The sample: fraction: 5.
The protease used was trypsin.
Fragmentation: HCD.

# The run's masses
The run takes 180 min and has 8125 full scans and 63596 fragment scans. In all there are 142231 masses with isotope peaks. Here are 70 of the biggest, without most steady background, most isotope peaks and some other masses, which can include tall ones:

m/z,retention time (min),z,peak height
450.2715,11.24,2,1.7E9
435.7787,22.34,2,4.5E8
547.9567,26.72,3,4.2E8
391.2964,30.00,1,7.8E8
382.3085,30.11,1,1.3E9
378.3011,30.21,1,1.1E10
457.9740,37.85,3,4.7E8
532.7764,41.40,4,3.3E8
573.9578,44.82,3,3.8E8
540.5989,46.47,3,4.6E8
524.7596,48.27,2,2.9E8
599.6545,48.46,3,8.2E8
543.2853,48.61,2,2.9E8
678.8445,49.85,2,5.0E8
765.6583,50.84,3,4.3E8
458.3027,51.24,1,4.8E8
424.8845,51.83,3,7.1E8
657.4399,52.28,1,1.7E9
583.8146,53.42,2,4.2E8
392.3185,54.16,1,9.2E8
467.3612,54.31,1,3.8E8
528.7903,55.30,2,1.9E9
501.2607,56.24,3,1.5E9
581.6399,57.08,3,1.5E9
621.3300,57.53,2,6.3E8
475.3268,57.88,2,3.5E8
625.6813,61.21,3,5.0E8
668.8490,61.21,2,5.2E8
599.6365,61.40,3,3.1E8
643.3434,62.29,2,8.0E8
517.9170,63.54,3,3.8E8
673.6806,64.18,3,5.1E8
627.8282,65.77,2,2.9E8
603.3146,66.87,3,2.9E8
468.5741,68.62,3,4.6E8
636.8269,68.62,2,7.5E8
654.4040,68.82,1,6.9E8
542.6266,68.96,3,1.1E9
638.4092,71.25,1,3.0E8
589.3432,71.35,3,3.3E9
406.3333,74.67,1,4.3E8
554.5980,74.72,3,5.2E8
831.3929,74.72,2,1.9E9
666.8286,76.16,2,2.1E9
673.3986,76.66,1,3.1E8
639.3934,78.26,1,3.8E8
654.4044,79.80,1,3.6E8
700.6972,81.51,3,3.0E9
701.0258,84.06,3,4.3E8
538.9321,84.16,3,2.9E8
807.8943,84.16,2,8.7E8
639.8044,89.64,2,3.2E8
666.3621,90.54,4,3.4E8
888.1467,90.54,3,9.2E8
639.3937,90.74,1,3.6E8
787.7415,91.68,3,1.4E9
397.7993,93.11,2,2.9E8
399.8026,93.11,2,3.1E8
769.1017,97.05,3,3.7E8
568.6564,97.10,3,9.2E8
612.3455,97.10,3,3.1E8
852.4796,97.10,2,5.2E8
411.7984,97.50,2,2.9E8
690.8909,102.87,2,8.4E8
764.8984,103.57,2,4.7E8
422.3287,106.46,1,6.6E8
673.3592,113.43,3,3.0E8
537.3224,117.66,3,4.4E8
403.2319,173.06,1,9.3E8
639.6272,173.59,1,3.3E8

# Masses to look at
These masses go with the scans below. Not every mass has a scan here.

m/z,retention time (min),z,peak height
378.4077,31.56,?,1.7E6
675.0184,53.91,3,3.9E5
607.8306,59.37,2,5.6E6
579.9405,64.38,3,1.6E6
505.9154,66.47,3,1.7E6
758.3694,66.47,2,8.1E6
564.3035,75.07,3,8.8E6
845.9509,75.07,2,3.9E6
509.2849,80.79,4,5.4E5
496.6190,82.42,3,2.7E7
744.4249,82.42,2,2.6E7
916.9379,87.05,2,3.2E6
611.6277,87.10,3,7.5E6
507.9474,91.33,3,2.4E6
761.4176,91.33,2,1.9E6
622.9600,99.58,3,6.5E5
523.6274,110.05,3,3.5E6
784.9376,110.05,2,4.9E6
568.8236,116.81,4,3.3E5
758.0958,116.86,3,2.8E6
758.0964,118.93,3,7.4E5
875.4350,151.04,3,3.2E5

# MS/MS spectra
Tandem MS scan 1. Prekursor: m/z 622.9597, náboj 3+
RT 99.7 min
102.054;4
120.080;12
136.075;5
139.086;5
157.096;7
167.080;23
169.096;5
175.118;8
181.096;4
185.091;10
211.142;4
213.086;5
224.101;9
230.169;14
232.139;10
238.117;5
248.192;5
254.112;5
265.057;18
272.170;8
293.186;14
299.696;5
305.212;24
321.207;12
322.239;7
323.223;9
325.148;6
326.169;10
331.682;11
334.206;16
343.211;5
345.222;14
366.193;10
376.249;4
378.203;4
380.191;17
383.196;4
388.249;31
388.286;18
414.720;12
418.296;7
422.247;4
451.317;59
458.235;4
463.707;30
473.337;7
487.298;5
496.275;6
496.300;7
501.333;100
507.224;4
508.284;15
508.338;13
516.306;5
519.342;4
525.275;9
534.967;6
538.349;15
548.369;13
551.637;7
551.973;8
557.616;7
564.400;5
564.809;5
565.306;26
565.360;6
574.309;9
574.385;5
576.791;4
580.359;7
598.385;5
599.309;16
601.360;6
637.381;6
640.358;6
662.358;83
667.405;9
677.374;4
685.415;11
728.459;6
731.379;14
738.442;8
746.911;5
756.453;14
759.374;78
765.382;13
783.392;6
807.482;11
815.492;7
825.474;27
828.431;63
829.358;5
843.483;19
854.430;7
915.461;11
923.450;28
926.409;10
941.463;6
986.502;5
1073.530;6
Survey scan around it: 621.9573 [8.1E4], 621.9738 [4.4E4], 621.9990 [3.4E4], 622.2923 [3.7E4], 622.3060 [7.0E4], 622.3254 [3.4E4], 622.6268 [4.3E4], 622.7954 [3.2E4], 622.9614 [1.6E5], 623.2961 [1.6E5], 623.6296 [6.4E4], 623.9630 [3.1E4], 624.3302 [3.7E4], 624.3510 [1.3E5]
Interpretation: [TMTpro]-T[Phospho]LPSASPS[Phospho]PGYLGR
Confidence in the match: 99%
Interpreted peaks:
| m/z | ion |
|---|---|
| 175.118 | y1+ |
| 232.139 | y2+ |
| 345.222 | y3+ |
| 508.284 | y4+ |
| 565.306 | y5+ |
| 662.358 | y6+ |
| 331.682 | y6++ |
| 829.358 | y7+ |
| 926.409 | y8+ |
| 463.707 | y8++ |
| 507.224 | y9++ |
| 599.309 | b2+ |
| 783.392 | b4+ |
| 854.430 | b5+ |
| 941.463 | b6+ |
| 731.379 | y7-H3PO4+ |
| 366.193 | y7-H3PO4++ |
| 828.431 | y8-H3PO4+ |
| 414.720 | y8-H3PO4++ |
| 915.461 | y9-H3PO4+ |
| 986.502 | y10-H3PO4+ |
| 1073.530 | y11-H3PO4+ |
| 501.333 | b2-H3PO4+ |
| 598.385 | b3-H3PO4+ |
| 685.415 | b4-H3PO4+ |
| 765.382 | b4-H2O+ |
| 756.453 | b5-H3PO4+ |
| 843.483 | b6-H3PO4+ |
| 923.450 | b6-H2O+ |
| 458.235 | a1+ |
| 157.096 | int. PS-CO |
| 167.080 | int. PS-H2O |
| 185.091 | int. PS |
| 211.142 | int. LP |
| 265.057 | int. PS[Phospho] |
| 136.075 | immonium Y |
| 305.212 | whole tag |

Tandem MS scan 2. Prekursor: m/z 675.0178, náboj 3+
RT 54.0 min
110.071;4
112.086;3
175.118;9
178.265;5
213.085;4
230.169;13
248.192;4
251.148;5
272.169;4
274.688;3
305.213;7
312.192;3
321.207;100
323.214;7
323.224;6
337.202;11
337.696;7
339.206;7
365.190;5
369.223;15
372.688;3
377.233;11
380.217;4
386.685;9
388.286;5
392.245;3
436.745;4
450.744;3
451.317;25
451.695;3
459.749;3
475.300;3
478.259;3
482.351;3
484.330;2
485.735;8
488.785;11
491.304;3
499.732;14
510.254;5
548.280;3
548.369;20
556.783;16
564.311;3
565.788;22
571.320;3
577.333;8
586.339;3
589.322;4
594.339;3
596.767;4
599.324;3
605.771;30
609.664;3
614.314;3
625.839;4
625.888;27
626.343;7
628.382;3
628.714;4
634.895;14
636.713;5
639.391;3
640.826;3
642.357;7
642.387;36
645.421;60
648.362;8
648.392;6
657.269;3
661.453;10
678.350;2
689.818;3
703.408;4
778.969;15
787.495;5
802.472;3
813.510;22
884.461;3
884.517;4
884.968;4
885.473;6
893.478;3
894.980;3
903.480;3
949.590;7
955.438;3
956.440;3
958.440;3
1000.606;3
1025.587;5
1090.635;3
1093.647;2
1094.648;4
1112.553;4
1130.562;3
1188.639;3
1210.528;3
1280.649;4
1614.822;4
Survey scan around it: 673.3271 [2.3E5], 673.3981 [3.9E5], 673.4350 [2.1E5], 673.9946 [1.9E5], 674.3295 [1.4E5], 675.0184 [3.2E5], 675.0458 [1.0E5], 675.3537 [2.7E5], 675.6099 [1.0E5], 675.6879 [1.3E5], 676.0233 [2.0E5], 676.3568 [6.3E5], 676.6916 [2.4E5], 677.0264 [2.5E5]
Interpretation: [TMTpro]-SGRS[Phospho]PEPDPAPPK[TMTpro]
Confidence in the match: 95%
Interpreted peaks:
| m/z | ion |
|---|---|
| 451.317 | y1+ |
| 548.369 | y2+ |
| 274.688 | y2++ |
| 645.421 | y3+ |
| 323.214 | y3++ |
| 813.510 | y5+ |
| 1025.587 | y7+ |
| 626.343 | y9++ |
| 392.245 | b1+ |
| 386.685 | b4++ |
| 499.732 | b6++ |
| 1210.528 | b8+ |
| 605.771 | b8++ |
| 689.818 | b10++ |
| 337.696 | b4-H3PO4++ |
| 450.744 | b6-H3PO4++ |
| 1112.553 | b8-H3PO4+ |
| 556.783 | b8-H3PO4++ |
| 596.767 | b8-H2O++ |
| 1280.649 | b10-H3PO4+ |
| 640.826 | b10-H3PO4++ |
| 642.357 | prec-H3PO4+++ |
| 112.086 | immonium R-NH3 |
| 305.213 | whole tag |

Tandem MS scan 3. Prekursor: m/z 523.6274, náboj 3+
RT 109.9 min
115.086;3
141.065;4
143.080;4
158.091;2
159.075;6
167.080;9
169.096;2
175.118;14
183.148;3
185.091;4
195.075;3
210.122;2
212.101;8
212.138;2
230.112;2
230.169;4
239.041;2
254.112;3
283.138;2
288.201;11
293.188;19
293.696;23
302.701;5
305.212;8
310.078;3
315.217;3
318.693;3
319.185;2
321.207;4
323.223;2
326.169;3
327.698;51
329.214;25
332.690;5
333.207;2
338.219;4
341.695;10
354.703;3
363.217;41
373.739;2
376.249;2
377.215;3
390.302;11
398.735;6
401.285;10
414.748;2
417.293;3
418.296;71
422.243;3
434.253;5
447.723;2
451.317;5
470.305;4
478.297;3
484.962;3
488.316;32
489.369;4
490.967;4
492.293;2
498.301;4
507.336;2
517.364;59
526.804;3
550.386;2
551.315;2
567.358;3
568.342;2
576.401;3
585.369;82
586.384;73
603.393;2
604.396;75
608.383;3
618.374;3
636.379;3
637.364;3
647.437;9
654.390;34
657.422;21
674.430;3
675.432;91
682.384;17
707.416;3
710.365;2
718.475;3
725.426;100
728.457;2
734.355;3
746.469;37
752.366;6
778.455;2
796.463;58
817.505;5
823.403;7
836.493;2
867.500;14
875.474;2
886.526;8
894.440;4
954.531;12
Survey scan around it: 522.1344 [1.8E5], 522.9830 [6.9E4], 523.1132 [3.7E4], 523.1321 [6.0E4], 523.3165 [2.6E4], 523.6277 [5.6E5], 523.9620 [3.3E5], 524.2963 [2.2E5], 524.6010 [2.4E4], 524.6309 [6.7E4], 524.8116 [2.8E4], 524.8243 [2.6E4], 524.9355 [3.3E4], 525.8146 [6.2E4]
Interpretation: [TMTpro]-LVSAAAS[Phospho]PSLIR
Confidence in the match: 99%
Interpreted peaks:
| m/z | ion |
|---|---|
| 175.118 | y1+ |
| 288.201 | y2+ |
| 401.285 | y3+ |
| 488.316 | y4+ |
| 585.369 | y5+ |
| 293.188 | y5++ |
| 752.366 | y6+ |
| 823.403 | y7+ |
| 894.440 | y8+ |
| 447.723 | y8++ |
| 418.296 | b1+ |
| 517.364 | b2+ |
| 604.396 | b3+ |
| 675.432 | b4+ |
| 746.469 | b5+ |
| 817.505 | b6+ |
| 158.091 | y1-NH3+ |
| 470.305 | y4-H2O+ |
| 567.358 | y5-H2O+ |
| 568.342 | y5-NH3+ |
| 654.390 | y6-H3PO4+ |
| 734.355 | y6-H2O+ |
| 327.698 | y6-H3PO4++ |
| 725.426 | y7-H3PO4+ |
| 363.217 | y7-H3PO4++ |
| 796.463 | y8-H3PO4+ |
| 398.735 | y8-H3PO4++ |
| 867.500 | y9-H3PO4+ |
| 434.253 | y9-H3PO4++ |
| 954.531 | y10-H3PO4+ |
| 586.384 | b3-H2O+ |
| 657.422 | b4-H2O+ |
| 728.457 | b5-H2O+ |
| 886.526 | b7-H3PO4+ |
| 390.302 | a1+ |
| 489.369 | a2+ |
| 576.401 | a3+ |
| 647.437 | a4+ |
| 718.475 | a5+ |
| 490.967 | prec-H3PO4+++ |
| 115.086 | int. AA-CO |
| 141.065 | int. SA-H2O |
| 143.080 | int. AA |
| 159.075 | int. SA |
| 167.080 | int. PS-H2O |
| 185.091 | int. PS |
| 212.101 | int. SAA-H2O |
| 230.112 | int. SAA |
| 239.041 | int. AS[Phospho] |
| 310.078 | int. AAS[Phospho] |
| 305.212 | whole tag |

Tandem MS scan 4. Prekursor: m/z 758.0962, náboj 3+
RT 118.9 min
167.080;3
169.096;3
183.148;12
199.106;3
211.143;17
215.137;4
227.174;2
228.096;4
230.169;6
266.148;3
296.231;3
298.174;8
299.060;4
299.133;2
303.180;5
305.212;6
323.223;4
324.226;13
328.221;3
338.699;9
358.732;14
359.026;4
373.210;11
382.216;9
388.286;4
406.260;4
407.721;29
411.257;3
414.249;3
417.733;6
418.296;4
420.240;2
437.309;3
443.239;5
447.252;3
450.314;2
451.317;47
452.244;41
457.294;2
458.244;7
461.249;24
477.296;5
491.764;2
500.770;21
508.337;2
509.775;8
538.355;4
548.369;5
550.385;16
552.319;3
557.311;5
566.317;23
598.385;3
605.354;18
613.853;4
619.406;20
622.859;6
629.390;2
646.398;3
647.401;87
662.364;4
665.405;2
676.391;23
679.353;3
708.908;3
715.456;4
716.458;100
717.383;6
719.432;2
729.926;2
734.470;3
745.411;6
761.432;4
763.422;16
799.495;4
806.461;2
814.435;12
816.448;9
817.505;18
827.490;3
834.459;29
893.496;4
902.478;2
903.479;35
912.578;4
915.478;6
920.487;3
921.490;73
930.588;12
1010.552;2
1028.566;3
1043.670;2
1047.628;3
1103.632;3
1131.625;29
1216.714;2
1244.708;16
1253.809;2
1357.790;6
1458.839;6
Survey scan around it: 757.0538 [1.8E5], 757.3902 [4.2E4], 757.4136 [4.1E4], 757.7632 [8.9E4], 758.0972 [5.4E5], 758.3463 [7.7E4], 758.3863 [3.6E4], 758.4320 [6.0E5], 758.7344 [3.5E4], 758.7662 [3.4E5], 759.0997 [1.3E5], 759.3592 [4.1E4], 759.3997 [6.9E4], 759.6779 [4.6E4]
Interpretation: [TMTpro]-TAQASASPLILTPS[Phospho]VK[TMTpro]
Confidence in the match: 99%
Interpreted peaks:
| m/z | ion |
|---|---|
| 451.317 | y1+ |
| 550.385 | y2+ |
| 717.383 | y3+ |
| 814.435 | y4+ |
| 407.721 | y4++ |
| 915.478 | y5+ |
| 458.244 | y5++ |
| 1028.566 | y6+ |
| 406.260 | b1+ |
| 477.296 | b2+ |
| 605.354 | b3+ |
| 676.391 | b4+ |
| 763.422 | b5+ |
| 834.459 | b6+ |
| 921.490 | b7+ |
| 1131.625 | b9+ |
| 1244.708 | b10+ |
| 1357.790 | b11+ |
| 1458.839 | b12+ |
| 619.406 | y3-H3PO4+ |
| 716.458 | y4-H3PO4+ |
| 358.732 | y4-H3PO4++ |
| 817.505 | y5-H3PO4+ |
| 930.588 | y6-H3PO4+ |
| 1010.552 | y6-H2O+ |
| 1043.670 | y7-H3PO4+ |
| 1253.809 | y9-H3PO4+ |
| 745.411 | b5-H2O+ |
| 816.448 | b6-H2O+ |
| 903.479 | b7-H2O+ |
| 806.461 | a6+ |
| 893.496 | a7+ |
| 1103.632 | a9+ |
| 1216.714 | a10+ |
| 183.148 | int. PL-CO |
| 199.106 | int. TP |
| 211.143 | int. PL |
| 215.137 | int. LT |
| 227.174 | int. LI |
| 298.174 | int. SPL |
| 324.226 | int. PLI |
| 328.221 | int. ILT |
| 411.257 | int. SPLI |
| 437.309 | int. PLIL |
| 538.355 | int. PLILT |
| 305.212 | whole tag |

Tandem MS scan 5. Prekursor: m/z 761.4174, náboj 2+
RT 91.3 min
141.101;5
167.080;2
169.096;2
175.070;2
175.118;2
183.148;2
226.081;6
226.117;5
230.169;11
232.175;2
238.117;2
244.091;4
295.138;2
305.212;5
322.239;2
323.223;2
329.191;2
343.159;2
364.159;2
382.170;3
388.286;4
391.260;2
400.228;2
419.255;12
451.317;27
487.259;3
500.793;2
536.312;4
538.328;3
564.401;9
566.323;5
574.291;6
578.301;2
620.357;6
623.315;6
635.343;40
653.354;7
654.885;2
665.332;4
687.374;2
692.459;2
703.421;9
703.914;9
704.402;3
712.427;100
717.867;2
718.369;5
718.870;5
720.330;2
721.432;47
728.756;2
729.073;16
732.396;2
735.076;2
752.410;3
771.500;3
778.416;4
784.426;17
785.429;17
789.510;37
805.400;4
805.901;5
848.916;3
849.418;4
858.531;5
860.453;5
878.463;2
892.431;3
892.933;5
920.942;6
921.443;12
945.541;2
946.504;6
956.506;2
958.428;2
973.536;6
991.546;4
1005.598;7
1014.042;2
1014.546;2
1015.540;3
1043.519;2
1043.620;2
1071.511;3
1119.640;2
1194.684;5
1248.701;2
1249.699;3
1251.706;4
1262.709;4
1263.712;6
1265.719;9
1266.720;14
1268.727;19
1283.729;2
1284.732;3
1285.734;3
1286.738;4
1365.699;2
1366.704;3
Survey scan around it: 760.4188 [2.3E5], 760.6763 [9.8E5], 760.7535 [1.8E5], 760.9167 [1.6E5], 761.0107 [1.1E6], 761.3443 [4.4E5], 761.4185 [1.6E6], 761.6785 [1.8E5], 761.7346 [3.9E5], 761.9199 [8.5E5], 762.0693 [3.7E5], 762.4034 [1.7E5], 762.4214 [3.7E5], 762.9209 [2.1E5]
Interpretation: [TMTpro]-NFS[Phospho]PQIK[TMTpro]
Confidence in the match: 99%
Interpreted peaks:
| m/z | ion |
|---|---|
| 451.317 | y1+ |
| 564.401 | y2+ |
| 692.459 | y3+ |
| 789.510 | y4+ |
| 956.506 | y5+ |
| 419.255 | b1+ |
| 566.323 | b2+ |
| 958.428 | b5+ |
| 1071.511 | b6+ |
| 771.500 | y4-H2O+ |
| 858.531 | y5-H3PO4+ |
| 1005.598 | y6-H3PO4+ |
| 635.343 | b3-H3PO4+ |
| 732.396 | b4-H3PO4+ |
| 860.453 | b5-H3PO4+ |
| 973.536 | b6-H3PO4+ |
| 391.260 | a1+ |
| 538.328 | a2+ |
| 1043.519 | a6+ |
| 712.427 | prec-H3PO4++ |
| 752.410 | prec-H2O++ |
| 226.117 | int. PQ |
| 305.212 | whole tag |

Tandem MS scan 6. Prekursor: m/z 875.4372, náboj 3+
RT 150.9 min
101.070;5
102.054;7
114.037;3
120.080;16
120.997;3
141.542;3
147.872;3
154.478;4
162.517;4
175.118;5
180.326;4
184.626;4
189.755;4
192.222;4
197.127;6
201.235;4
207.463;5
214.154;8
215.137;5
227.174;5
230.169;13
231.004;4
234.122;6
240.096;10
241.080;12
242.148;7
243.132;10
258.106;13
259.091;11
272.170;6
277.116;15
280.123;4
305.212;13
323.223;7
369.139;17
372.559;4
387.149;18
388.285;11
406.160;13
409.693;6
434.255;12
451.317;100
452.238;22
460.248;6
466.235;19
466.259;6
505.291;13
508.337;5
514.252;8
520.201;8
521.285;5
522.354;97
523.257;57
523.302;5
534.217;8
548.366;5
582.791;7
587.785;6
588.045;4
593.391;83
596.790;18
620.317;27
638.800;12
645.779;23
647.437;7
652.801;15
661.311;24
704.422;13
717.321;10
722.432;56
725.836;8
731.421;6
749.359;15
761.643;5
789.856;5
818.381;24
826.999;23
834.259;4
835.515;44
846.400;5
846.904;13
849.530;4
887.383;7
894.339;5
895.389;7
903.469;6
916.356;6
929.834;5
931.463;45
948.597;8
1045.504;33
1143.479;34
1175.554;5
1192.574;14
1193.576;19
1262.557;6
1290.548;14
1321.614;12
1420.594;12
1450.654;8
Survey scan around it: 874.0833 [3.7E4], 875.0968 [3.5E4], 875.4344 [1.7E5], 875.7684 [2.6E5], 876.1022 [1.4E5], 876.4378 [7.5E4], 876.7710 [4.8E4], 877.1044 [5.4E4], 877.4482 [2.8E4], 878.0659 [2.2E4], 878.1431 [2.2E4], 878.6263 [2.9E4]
Interpretation: [TMTpro]-EADES[Phospho]LNFEEQILEAAK[TMTpro]
Confidence in the match: 99%
Interpreted peaks:
| m/z | ion |
|---|---|
| 451.317 | y1+ |
| 522.354 | y2+ |
| 593.391 | y3+ |
| 722.432 | y4+ |
| 835.515 | y5+ |
| 948.597 | y6+ |
| 434.255 | b1+ |
| 505.291 | b2+ |
| 620.317 | b3+ |
| 749.359 | b4+ |
| 916.356 | b5+ |
| 1143.479 | b7+ |
| 1290.548 | b8+ |
| 704.422 | y4-H2O+ |
| 818.381 | b5-H3PO4+ |
| 931.463 | b6-H3PO4+ |
| 1045.504 | b7-H3PO4+ |
| 1192.574 | b8-H3PO4+ |
| 1321.614 | b9-H3PO4+ |
| 1450.654 | b10-H3PO4+ |
| 1262.557 | a8+ |
| 214.154 | int. QI-CO |
| 215.137 | int. LE-CO |
| 227.174 | int. IL |
| 240.096 | int. EQ-H2O |
| 241.080 | int. EE-H2O |
| 242.148 | int. QI |
| 243.132 | int. LE |
| 258.106 | int. EQ |
| 259.091 | int. EE |
| 277.116 | int. FE |
| 369.139 | int. EEQ-H2O |
| 387.149 | int. EEQ |
| 406.160 | int. FEE |
| 520.201 | int. NFEE |
| 534.217 | int. FEEQ |
| 101.070 | immonium Q |
| 102.054 | immonium E |
| 120.080 | immonium F |
| 305.212 | whole tag |
| 1193.576 | b8-H3PO4+ isotope |

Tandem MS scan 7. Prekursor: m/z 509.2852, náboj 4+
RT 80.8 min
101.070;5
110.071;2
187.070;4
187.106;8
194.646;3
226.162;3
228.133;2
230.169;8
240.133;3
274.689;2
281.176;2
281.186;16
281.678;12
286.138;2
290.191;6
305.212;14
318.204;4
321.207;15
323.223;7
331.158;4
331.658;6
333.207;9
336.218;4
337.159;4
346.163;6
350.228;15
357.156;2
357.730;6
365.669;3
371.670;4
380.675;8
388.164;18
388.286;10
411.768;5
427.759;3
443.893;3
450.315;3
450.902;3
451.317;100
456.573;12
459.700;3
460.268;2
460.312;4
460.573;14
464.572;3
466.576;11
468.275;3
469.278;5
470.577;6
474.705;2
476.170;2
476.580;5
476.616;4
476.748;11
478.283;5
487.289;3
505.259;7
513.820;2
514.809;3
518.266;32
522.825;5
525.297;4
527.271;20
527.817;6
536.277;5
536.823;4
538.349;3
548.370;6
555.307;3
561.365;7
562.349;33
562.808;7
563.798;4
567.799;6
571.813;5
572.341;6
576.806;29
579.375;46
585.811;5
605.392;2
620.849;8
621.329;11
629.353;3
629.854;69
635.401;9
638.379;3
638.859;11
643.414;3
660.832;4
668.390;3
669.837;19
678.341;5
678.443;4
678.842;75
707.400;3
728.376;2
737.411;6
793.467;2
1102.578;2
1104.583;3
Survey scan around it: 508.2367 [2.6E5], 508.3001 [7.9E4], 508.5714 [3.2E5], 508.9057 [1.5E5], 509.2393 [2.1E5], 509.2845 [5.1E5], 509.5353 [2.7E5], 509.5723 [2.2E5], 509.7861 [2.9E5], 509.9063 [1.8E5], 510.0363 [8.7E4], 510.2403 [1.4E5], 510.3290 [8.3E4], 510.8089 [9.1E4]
Interpretation: [TMTpro]-RLS[Phospho]AGTTVADVQK[TMTpro]
Confidence in the match: 75%
Alternatives: [TMTpro]-RLSAGT[Phospho]TVADVQK[TMTpro] - 10%; [TMTpro]-RLSAGTT[Phospho]VADVQK[TMTpro] - 5%
Same sequence; the site is what is uncertain.
Interpreted peaks (best match):
| m/z | ion |
|---|---|
| 451.317 | y1+ |
| 226.162 | y1++ |
| 579.375 | y2+ |
| 290.191 | y2++ |
| 678.443 | y3+ |
| 793.467 | y4+ |
| 536.277 | b7++ |
| 585.811 | b8++ |
| 621.329 | b9++ |
| 678.842 | b10++ |
| 728.376 | b11++ |
| 561.365 | y2-H2O+ |
| 562.349 | y2-NH3+ |
| 281.678 | y2-NH3++ |
| 638.859 | y10-NH3++ |
| 643.414 | b3-H3PO4+ |
| 357.730 | b4-H3PO4++ |
| 476.748 | b6-H2O++ |
| 487.289 | b7-H3PO4++ |
| 527.271 | b7-H2O++ |
| 536.823 | b8-H3PO4++ |
| 576.806 | b8-H2O++ |
| 572.341 | b9-H3PO4++ |
| 629.854 | b10-H3PO4++ |
| 669.837 | b10-H2O++ |
| 187.070 | int. AD |
| 228.133 | int. VQ |
| 286.138 | int. VAD |
| 331.158 | int. AGTT |
| 101.070 | immonium Q |
| 305.212 | whole tag |

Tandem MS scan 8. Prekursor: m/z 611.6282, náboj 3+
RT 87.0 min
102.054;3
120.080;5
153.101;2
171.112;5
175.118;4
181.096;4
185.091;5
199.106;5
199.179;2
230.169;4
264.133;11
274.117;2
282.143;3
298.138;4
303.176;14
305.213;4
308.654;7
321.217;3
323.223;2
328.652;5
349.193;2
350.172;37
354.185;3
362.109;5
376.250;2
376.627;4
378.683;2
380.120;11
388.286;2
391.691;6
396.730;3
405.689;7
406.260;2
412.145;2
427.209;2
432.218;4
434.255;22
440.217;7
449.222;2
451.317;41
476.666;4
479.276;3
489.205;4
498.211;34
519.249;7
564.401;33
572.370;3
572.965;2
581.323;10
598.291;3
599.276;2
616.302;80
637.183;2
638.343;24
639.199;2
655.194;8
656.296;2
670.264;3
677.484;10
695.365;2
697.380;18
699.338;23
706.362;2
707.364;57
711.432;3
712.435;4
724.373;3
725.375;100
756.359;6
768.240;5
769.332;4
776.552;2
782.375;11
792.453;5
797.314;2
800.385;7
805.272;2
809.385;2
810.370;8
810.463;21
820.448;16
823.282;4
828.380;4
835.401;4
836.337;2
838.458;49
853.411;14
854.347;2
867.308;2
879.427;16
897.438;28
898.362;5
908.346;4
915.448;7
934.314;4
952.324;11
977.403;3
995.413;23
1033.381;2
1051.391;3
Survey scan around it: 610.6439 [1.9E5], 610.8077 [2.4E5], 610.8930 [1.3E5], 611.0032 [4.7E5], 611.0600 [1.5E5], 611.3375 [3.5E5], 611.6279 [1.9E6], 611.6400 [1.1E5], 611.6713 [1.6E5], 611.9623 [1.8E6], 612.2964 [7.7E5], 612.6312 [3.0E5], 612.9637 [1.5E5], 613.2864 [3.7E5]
Interpretation: [TMTpro]-EFGSLPTT[Phospho]PSEQR
Confidence in the match: 99%
Interpreted peaks:
| m/z | ion |
|---|---|
| 175.118 | y1+ |
| 303.176 | y2+ |
| 432.218 | y3+ |
| 519.249 | y4+ |
| 616.302 | y5+ |
| 308.654 | y5++ |
| 797.314 | y6+ |
| 898.362 | y7+ |
| 995.413 | y8+ |
| 498.211 | y8++ |
| 434.255 | b1+ |
| 581.323 | b2+ |
| 638.343 | b3+ |
| 725.375 | b4+ |
| 838.458 | b5+ |
| 598.291 | y5-H2O+ |
| 599.276 | y5-NH3+ |
| 699.338 | y6-H3PO4+ |
| 350.172 | y6-H3PO4++ |
| 800.385 | y7-H3PO4+ |
| 897.438 | y8-H3PO4+ |
| 977.403 | y8-H2O+ |
| 449.222 | y8-H3PO4++ |
| 489.205 | y8-H2O++ |
| 707.364 | b4-H2O+ |
| 820.448 | b5-H2O+ |
| 406.260 | a1+ |
| 697.380 | a4+ |
| 810.463 | a5+ |
| 171.112 | int. PT-CO |
| 181.096 | int. PT-H2O |
| 185.091 | int. PS |
| 199.106 | int. PT |
| 362.109 | int. PTT[Phospho]-H2O |
| 380.120 | int. PTT[Phospho] |
| 102.054 | immonium E |
| 120.080 | immonium F |
| 305.213 | whole tag |

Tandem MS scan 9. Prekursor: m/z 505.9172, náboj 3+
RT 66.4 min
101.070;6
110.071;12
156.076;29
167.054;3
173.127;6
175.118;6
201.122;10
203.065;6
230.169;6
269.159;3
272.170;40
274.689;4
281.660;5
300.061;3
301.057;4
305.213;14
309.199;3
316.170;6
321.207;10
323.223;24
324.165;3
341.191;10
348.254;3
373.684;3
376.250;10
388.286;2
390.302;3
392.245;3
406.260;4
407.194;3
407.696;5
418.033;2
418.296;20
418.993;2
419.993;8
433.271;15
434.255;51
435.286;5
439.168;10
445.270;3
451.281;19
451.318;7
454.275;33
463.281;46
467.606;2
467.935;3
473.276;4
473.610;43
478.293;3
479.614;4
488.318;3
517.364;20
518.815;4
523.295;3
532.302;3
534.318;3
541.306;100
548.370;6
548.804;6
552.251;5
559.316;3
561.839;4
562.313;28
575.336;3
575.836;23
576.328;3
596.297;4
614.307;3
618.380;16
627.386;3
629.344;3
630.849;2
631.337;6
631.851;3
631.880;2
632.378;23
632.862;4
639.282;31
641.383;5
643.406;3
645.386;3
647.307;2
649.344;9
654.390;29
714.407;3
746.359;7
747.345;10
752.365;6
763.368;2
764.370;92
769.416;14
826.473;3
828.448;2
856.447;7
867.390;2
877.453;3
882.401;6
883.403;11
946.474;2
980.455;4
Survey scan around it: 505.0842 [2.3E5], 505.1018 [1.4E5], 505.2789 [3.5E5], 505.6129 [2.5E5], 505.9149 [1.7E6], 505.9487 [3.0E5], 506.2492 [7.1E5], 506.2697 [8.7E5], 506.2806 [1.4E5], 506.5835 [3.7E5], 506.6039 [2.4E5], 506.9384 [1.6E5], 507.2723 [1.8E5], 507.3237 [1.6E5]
Interpretation: [TMTpro]-EQSDISIS[Phospho]PR
Confidence in the match: 99%
Interpreted peaks:
| m/z | ion |
|---|---|
| 175.118 | y1+ |
| 272.170 | y2+ |
| 439.168 | y3+ |
| 552.251 | y4+ |
| 639.282 | y5+ |
| 752.365 | y6+ |
| 867.390 | y7+ |
| 434.255 | b1+ |
| 562.313 | b2+ |
| 649.344 | b3+ |
| 764.370 | b4+ |
| 877.453 | b5+ |
| 341.191 | y3-H3PO4+ |
| 454.275 | y4-H3PO4+ |
| 541.306 | y5-H3PO4+ |
| 654.390 | y6-H3PO4+ |
| 769.416 | y7-H3PO4+ |
| 856.447 | y8-H3PO4+ |
| 631.337 | b3-H2O+ |
| 746.359 | b4-H2O+ |
| 747.345 | b4-NH3+ |
| 946.474 | b6-H2O+ |
| 406.260 | a1+ |
| 534.318 | a2+ |
| 173.127 | int. IS-CO |
| 201.122 | int. IS |
| 203.065 | int. SD |
| 101.070 | immonium Q |
| 305.213 | whole tag |

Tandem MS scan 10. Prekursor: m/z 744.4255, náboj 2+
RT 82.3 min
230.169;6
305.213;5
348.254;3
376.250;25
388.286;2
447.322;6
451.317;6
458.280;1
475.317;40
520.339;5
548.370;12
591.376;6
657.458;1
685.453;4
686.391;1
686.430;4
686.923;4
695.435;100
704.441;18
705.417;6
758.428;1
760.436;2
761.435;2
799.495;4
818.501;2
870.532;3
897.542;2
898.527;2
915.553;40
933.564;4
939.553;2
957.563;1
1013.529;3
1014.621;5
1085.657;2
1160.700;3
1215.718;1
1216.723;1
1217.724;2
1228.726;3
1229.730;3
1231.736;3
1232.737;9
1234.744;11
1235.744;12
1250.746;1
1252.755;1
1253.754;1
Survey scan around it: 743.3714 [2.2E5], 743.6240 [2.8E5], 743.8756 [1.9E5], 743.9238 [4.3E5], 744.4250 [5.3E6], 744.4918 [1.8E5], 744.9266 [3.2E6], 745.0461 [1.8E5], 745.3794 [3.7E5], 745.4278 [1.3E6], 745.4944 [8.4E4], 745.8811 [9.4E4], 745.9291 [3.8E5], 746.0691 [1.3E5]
Interpretation: [TMTpro]-AVPLNAS[Phospho]K[TMTpro]
Confidence in the match: 99%
Interpreted peaks:
| m/z | ion |
|---|---|
| 451.317 | y1+ |
| 1013.529 | y6+ |
| 376.250 | b1+ |
| 475.317 | b2+ |
| 685.453 | b4+ |
| 799.495 | b5+ |
| 870.532 | b6+ |
| 520.339 | y2-H3PO4+ |
| 591.376 | y3-H3PO4+ |
| 705.417 | y4-H3PO4+ |
| 818.501 | y5-H3PO4+ |
| 915.553 | y6-H3PO4+ |
| 458.280 | y6-H3PO4++ |
| 1014.621 | y7-H3PO4+ |
| 939.553 | b7-H3PO4+ |
| 348.254 | a1+ |
| 447.322 | a2+ |
| 657.458 | a4+ |
| 695.435 | prec-H3PO4++ |
| 305.213 | whole tag |

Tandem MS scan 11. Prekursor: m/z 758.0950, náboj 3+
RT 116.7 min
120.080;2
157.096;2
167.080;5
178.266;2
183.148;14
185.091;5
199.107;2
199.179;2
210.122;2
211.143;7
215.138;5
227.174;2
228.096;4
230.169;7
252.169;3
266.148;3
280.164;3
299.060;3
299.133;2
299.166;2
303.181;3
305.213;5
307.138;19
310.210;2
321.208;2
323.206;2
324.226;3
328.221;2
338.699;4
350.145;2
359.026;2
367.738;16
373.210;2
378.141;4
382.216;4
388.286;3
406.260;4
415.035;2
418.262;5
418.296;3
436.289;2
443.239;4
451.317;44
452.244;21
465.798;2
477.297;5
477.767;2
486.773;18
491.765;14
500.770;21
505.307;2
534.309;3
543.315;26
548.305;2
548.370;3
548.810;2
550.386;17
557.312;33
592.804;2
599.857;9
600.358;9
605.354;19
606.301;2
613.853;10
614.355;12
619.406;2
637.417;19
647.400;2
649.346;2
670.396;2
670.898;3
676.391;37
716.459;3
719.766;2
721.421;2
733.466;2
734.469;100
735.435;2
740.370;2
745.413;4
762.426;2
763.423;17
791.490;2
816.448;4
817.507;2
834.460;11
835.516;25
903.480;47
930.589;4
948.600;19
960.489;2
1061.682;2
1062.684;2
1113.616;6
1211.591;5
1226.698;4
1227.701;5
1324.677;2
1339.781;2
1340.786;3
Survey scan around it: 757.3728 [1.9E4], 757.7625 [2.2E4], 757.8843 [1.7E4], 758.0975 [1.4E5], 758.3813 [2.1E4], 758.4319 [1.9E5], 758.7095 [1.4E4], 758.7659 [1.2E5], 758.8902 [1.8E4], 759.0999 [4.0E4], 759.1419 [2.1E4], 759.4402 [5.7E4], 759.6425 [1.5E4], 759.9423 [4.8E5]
The same precursor as scan 4, but 2 min earlier. A modification may sit on another residue here, which would move the fragments between the two sites. Shared peaks include that scan's b1+, b2+, b3+, b4+, b5+, b6+, y1+ and y2+.
Interpretation: [TMTpro]-TAQASAS[Phospho]PLILTPSVK[TMTpro]
Confidence in the match: 99%
Interpreted peaks:
| m/z | ion |
|---|---|
| 451.317 | y1+ |
| 550.386 | y2+ |
| 637.417 | y3+ |
| 734.469 | y4+ |
| 367.738 | y4++ |
| 835.516 | y5+ |
| 418.262 | y5++ |
| 948.600 | y6+ |
| 1061.682 | y7+ |
| 406.260 | b1+ |
| 477.297 | b2+ |
| 605.354 | b3+ |
| 676.391 | b4+ |
| 763.423 | b5+ |
| 834.460 | b6+ |
| 1211.591 | b9+ |
| 1324.677 | b10+ |
| 619.406 | y3-H2O+ |
| 310.210 | y3-H2O++ |
| 716.459 | y4-H2O+ |
| 817.507 | y5-H2O+ |
| 930.589 | y6-H2O+ |
| 465.798 | y6-H2O++ |
| 745.413 | b5-H2O+ |
| 816.448 | b6-H2O+ |
| 903.480 | b7-H3PO4+ |
| 1113.616 | b9-H3PO4+ |
| 1226.698 | b10-H3PO4+ |
| 1339.781 | b11-H3PO4+ |
| 157.096 | int. PS-CO |
| 167.080 | int. PS-H2O |
| 183.148 | int. PL-CO |
| 185.091 | int. PS |
| 199.107 | int. TP |
| 199.179 | int. LI-CO |
| 211.143 | int. PL |
| 215.138 | int. LT |
| 227.174 | int. LI |
| 324.226 | int. PLI |
| 328.221 | int. ILT |
| 378.141 | int. S[Phospho]PL |
| 305.213 | whole tag |
| 1062.684 | y7+ isotope |
| 1227.701 | b10-H3PO4+ isotope |

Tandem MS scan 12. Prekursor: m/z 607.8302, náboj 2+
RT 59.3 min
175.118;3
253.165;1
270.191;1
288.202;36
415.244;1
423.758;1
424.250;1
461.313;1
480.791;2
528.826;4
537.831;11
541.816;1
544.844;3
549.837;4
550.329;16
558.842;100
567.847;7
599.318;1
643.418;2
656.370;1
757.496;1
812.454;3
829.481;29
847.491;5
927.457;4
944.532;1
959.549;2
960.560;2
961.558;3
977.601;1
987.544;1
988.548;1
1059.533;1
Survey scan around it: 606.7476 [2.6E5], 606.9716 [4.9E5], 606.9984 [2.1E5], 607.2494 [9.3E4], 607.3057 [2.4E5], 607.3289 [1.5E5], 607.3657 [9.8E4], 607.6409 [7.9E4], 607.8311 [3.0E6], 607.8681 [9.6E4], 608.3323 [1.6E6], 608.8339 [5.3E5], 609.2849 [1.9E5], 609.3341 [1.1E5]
Interpretation: [TMTpro]-RLS[Phospho]ADLR
Confidence in the match: 45%
Alternatives: [TMTpro]-RLS[Phospho]ADIR - 45%
These differ only by I and L, which have the same mass.
Interpreted peaks (best match):
| m/z | ion |
|---|---|
| 175.118 | y1+ |
| 288.202 | y2+ |
| 461.313 | b1+ |
| 927.457 | b5+ |
| 270.191 | y2-H2O+ |
| 656.370 | y6-H3PO4+ |
| 643.418 | b3-H3PO4+ |
| 829.481 | b5-H3PO4+ |
| 415.244 | b5-H3PO4++ |
| 558.842 | prec-H3PO4++ |
| 599.318 | prec-NH3++ |

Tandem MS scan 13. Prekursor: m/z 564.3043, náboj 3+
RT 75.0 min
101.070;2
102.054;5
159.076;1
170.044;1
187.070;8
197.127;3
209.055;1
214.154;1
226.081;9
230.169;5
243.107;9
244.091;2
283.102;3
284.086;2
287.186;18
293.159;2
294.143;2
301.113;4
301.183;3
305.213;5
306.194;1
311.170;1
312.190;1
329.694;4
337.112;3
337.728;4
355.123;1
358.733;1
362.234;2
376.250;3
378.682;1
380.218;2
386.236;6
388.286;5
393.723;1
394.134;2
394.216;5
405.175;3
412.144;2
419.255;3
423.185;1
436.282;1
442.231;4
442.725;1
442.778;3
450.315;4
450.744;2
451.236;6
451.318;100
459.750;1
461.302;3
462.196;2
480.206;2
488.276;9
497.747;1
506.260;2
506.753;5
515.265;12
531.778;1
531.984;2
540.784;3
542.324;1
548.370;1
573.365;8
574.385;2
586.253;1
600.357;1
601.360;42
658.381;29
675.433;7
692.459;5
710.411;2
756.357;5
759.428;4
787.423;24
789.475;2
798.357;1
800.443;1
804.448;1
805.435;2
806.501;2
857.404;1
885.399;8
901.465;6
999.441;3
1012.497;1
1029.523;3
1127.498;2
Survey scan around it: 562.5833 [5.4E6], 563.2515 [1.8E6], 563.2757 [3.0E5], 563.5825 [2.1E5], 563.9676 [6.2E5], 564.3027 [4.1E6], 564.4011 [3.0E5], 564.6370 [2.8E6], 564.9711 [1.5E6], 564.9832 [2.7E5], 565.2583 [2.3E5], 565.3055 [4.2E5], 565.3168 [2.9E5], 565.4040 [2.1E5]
Interpretation: [TMTpro]-GGS[Phospho]LGENQIK[TMTpro]
Confidence in the match: 99%
Interpreted peaks:
| m/z | ion |
|---|---|
| 451.318 | y1+ |
| 692.459 | y3+ |
| 806.501 | y4+ |
| 362.234 | b1+ |
| 419.255 | b2+ |
| 586.253 | b3+ |
| 756.357 | b5+ |
| 885.399 | b6+ |
| 999.441 | b7+ |
| 1127.498 | b8+ |
| 675.433 | y3-NH3+ |
| 789.475 | y4-NH3+ |
| 488.276 | b3-H3PO4+ |
| 601.360 | b4-H3PO4+ |
| 658.381 | b5-H3PO4+ |
| 787.423 | b6-H3PO4+ |
| 901.465 | b7-H3PO4+ |
| 1029.523 | b8-H3PO4+ |
| 857.404 | a6+ |
| 159.076 | int. GE-CO |
| 187.070 | int. GE |
| 226.081 | int. EN-H2O |
| 243.107 | int. NQ |
| 244.091 | int. EN |
| 283.102 | int. GEN-H2O |
| 301.113 | int. GEN |
| 101.070 | immonium Q |
| 102.054 | immonium E |
| 305.213 | whole tag |

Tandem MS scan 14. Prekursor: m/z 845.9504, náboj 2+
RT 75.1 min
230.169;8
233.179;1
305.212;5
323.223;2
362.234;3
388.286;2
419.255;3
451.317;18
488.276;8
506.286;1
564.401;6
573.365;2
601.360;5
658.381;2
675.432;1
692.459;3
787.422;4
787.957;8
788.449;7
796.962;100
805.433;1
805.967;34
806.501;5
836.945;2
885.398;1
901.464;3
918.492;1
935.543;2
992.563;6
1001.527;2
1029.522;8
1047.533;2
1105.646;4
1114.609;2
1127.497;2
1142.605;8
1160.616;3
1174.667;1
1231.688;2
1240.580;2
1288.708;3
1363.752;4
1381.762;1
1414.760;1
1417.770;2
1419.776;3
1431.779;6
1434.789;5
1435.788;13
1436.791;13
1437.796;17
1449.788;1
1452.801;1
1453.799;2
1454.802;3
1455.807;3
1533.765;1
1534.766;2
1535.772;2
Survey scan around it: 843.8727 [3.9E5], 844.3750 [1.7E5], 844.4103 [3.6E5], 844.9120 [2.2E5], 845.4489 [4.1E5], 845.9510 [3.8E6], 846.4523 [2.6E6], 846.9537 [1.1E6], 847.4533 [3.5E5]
The same neutral mass as scan 13, in a different charge state and at about the same time. Shared peaks include scan 13's b1+, b2+, b6+, b8+, y1+, y3+ and y4+.
Interpretation: [TMTpro]-GGS[Phospho]LGENQIK[TMTpro]
Confidence in the match: 99%
Interpreted peaks:
| m/z | ion |
|---|---|
| 451.317 | y1+ |
| 564.401 | y2+ |
| 692.459 | y3+ |
| 806.501 | y4+ |
| 935.543 | y5+ |
| 992.563 | y6+ |
| 1105.646 | y7+ |
| 362.234 | b1+ |
| 419.255 | b2+ |
| 885.398 | b6+ |
| 1127.497 | b8+ |
| 1240.580 | b9+ |
| 675.432 | y3-NH3+ |
| 1174.667 | y8-H3PO4+ |
| 1231.688 | y9-H3PO4+ |
| 488.276 | b3-H3PO4+ |
| 601.360 | b4-H3PO4+ |
| 658.381 | b5-H3PO4+ |
| 787.422 | b6-H3PO4+ |
| 901.464 | b7-H3PO4+ |
| 1029.522 | b8-H3PO4+ |
| 1142.605 | b9-H3PO4+ |
| 796.962 | prec-H3PO4++ |
| 836.945 | prec-H2O++ |
| 305.212 | whole tag |

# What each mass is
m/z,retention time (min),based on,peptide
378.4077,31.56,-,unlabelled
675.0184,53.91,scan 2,[TMTpro]-SGRS[Phospho]PEPDPAPPK[TMTpro]
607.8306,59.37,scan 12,[TMTpro]-RLS[Phospho]ADLR (I or L uncertain)
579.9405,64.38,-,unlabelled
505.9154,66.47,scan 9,[TMTpro]-EQSDISIS[Phospho]PR
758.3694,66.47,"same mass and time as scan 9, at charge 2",[TMTpro]-EQSDISIS[Phospho]PR
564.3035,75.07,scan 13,[TMTpro]-GGS[Phospho]LGENQIK[TMTpro]
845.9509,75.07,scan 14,[TMTpro]-GGS[Phospho]LGENQIK[TMTpro]
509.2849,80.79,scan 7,[TMTpro]-RLS[Phospho]AGTTVADVQK[TMTpro] (site uncertain)
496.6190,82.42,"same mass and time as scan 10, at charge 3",[TMTpro]-AVPLNAS[Phospho]K[TMTpro]
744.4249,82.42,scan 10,[TMTpro]-AVPLNAS[Phospho]K[TMTpro]
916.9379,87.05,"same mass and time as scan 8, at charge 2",[TMTpro]-EFGSLPTT[Phospho]PSEQR
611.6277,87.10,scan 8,[TMTpro]-EFGSLPTT[Phospho]PSEQR
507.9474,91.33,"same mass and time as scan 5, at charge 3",[TMTpro]-NFS[Phospho]PQIK[TMTpro]
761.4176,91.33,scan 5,[TMTpro]-NFS[Phospho]PQIK[TMTpro]
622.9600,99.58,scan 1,[TMTpro]-T[Phospho]LPSASPS[Phospho]PGYLGR
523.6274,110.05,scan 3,[TMTpro]-LVSAAAS[Phospho]PSLIR
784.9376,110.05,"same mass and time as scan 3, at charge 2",[TMTpro]-LVSAAAS[Phospho]PSLIR
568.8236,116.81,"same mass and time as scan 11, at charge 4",[TMTpro]-TAQASAS[Phospho]PLILTPSVK[TMTpro]
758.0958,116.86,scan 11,[TMTpro]-TAQASAS[Phospho]PLILTPSVK[TMTpro]
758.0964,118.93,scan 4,[TMTpro]-TAQASASPLILTPS[Phospho]VK[TMTpro]
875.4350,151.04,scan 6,[TMTpro]-EADES[Phospho]LNFEEQILEAAK[TMTpro]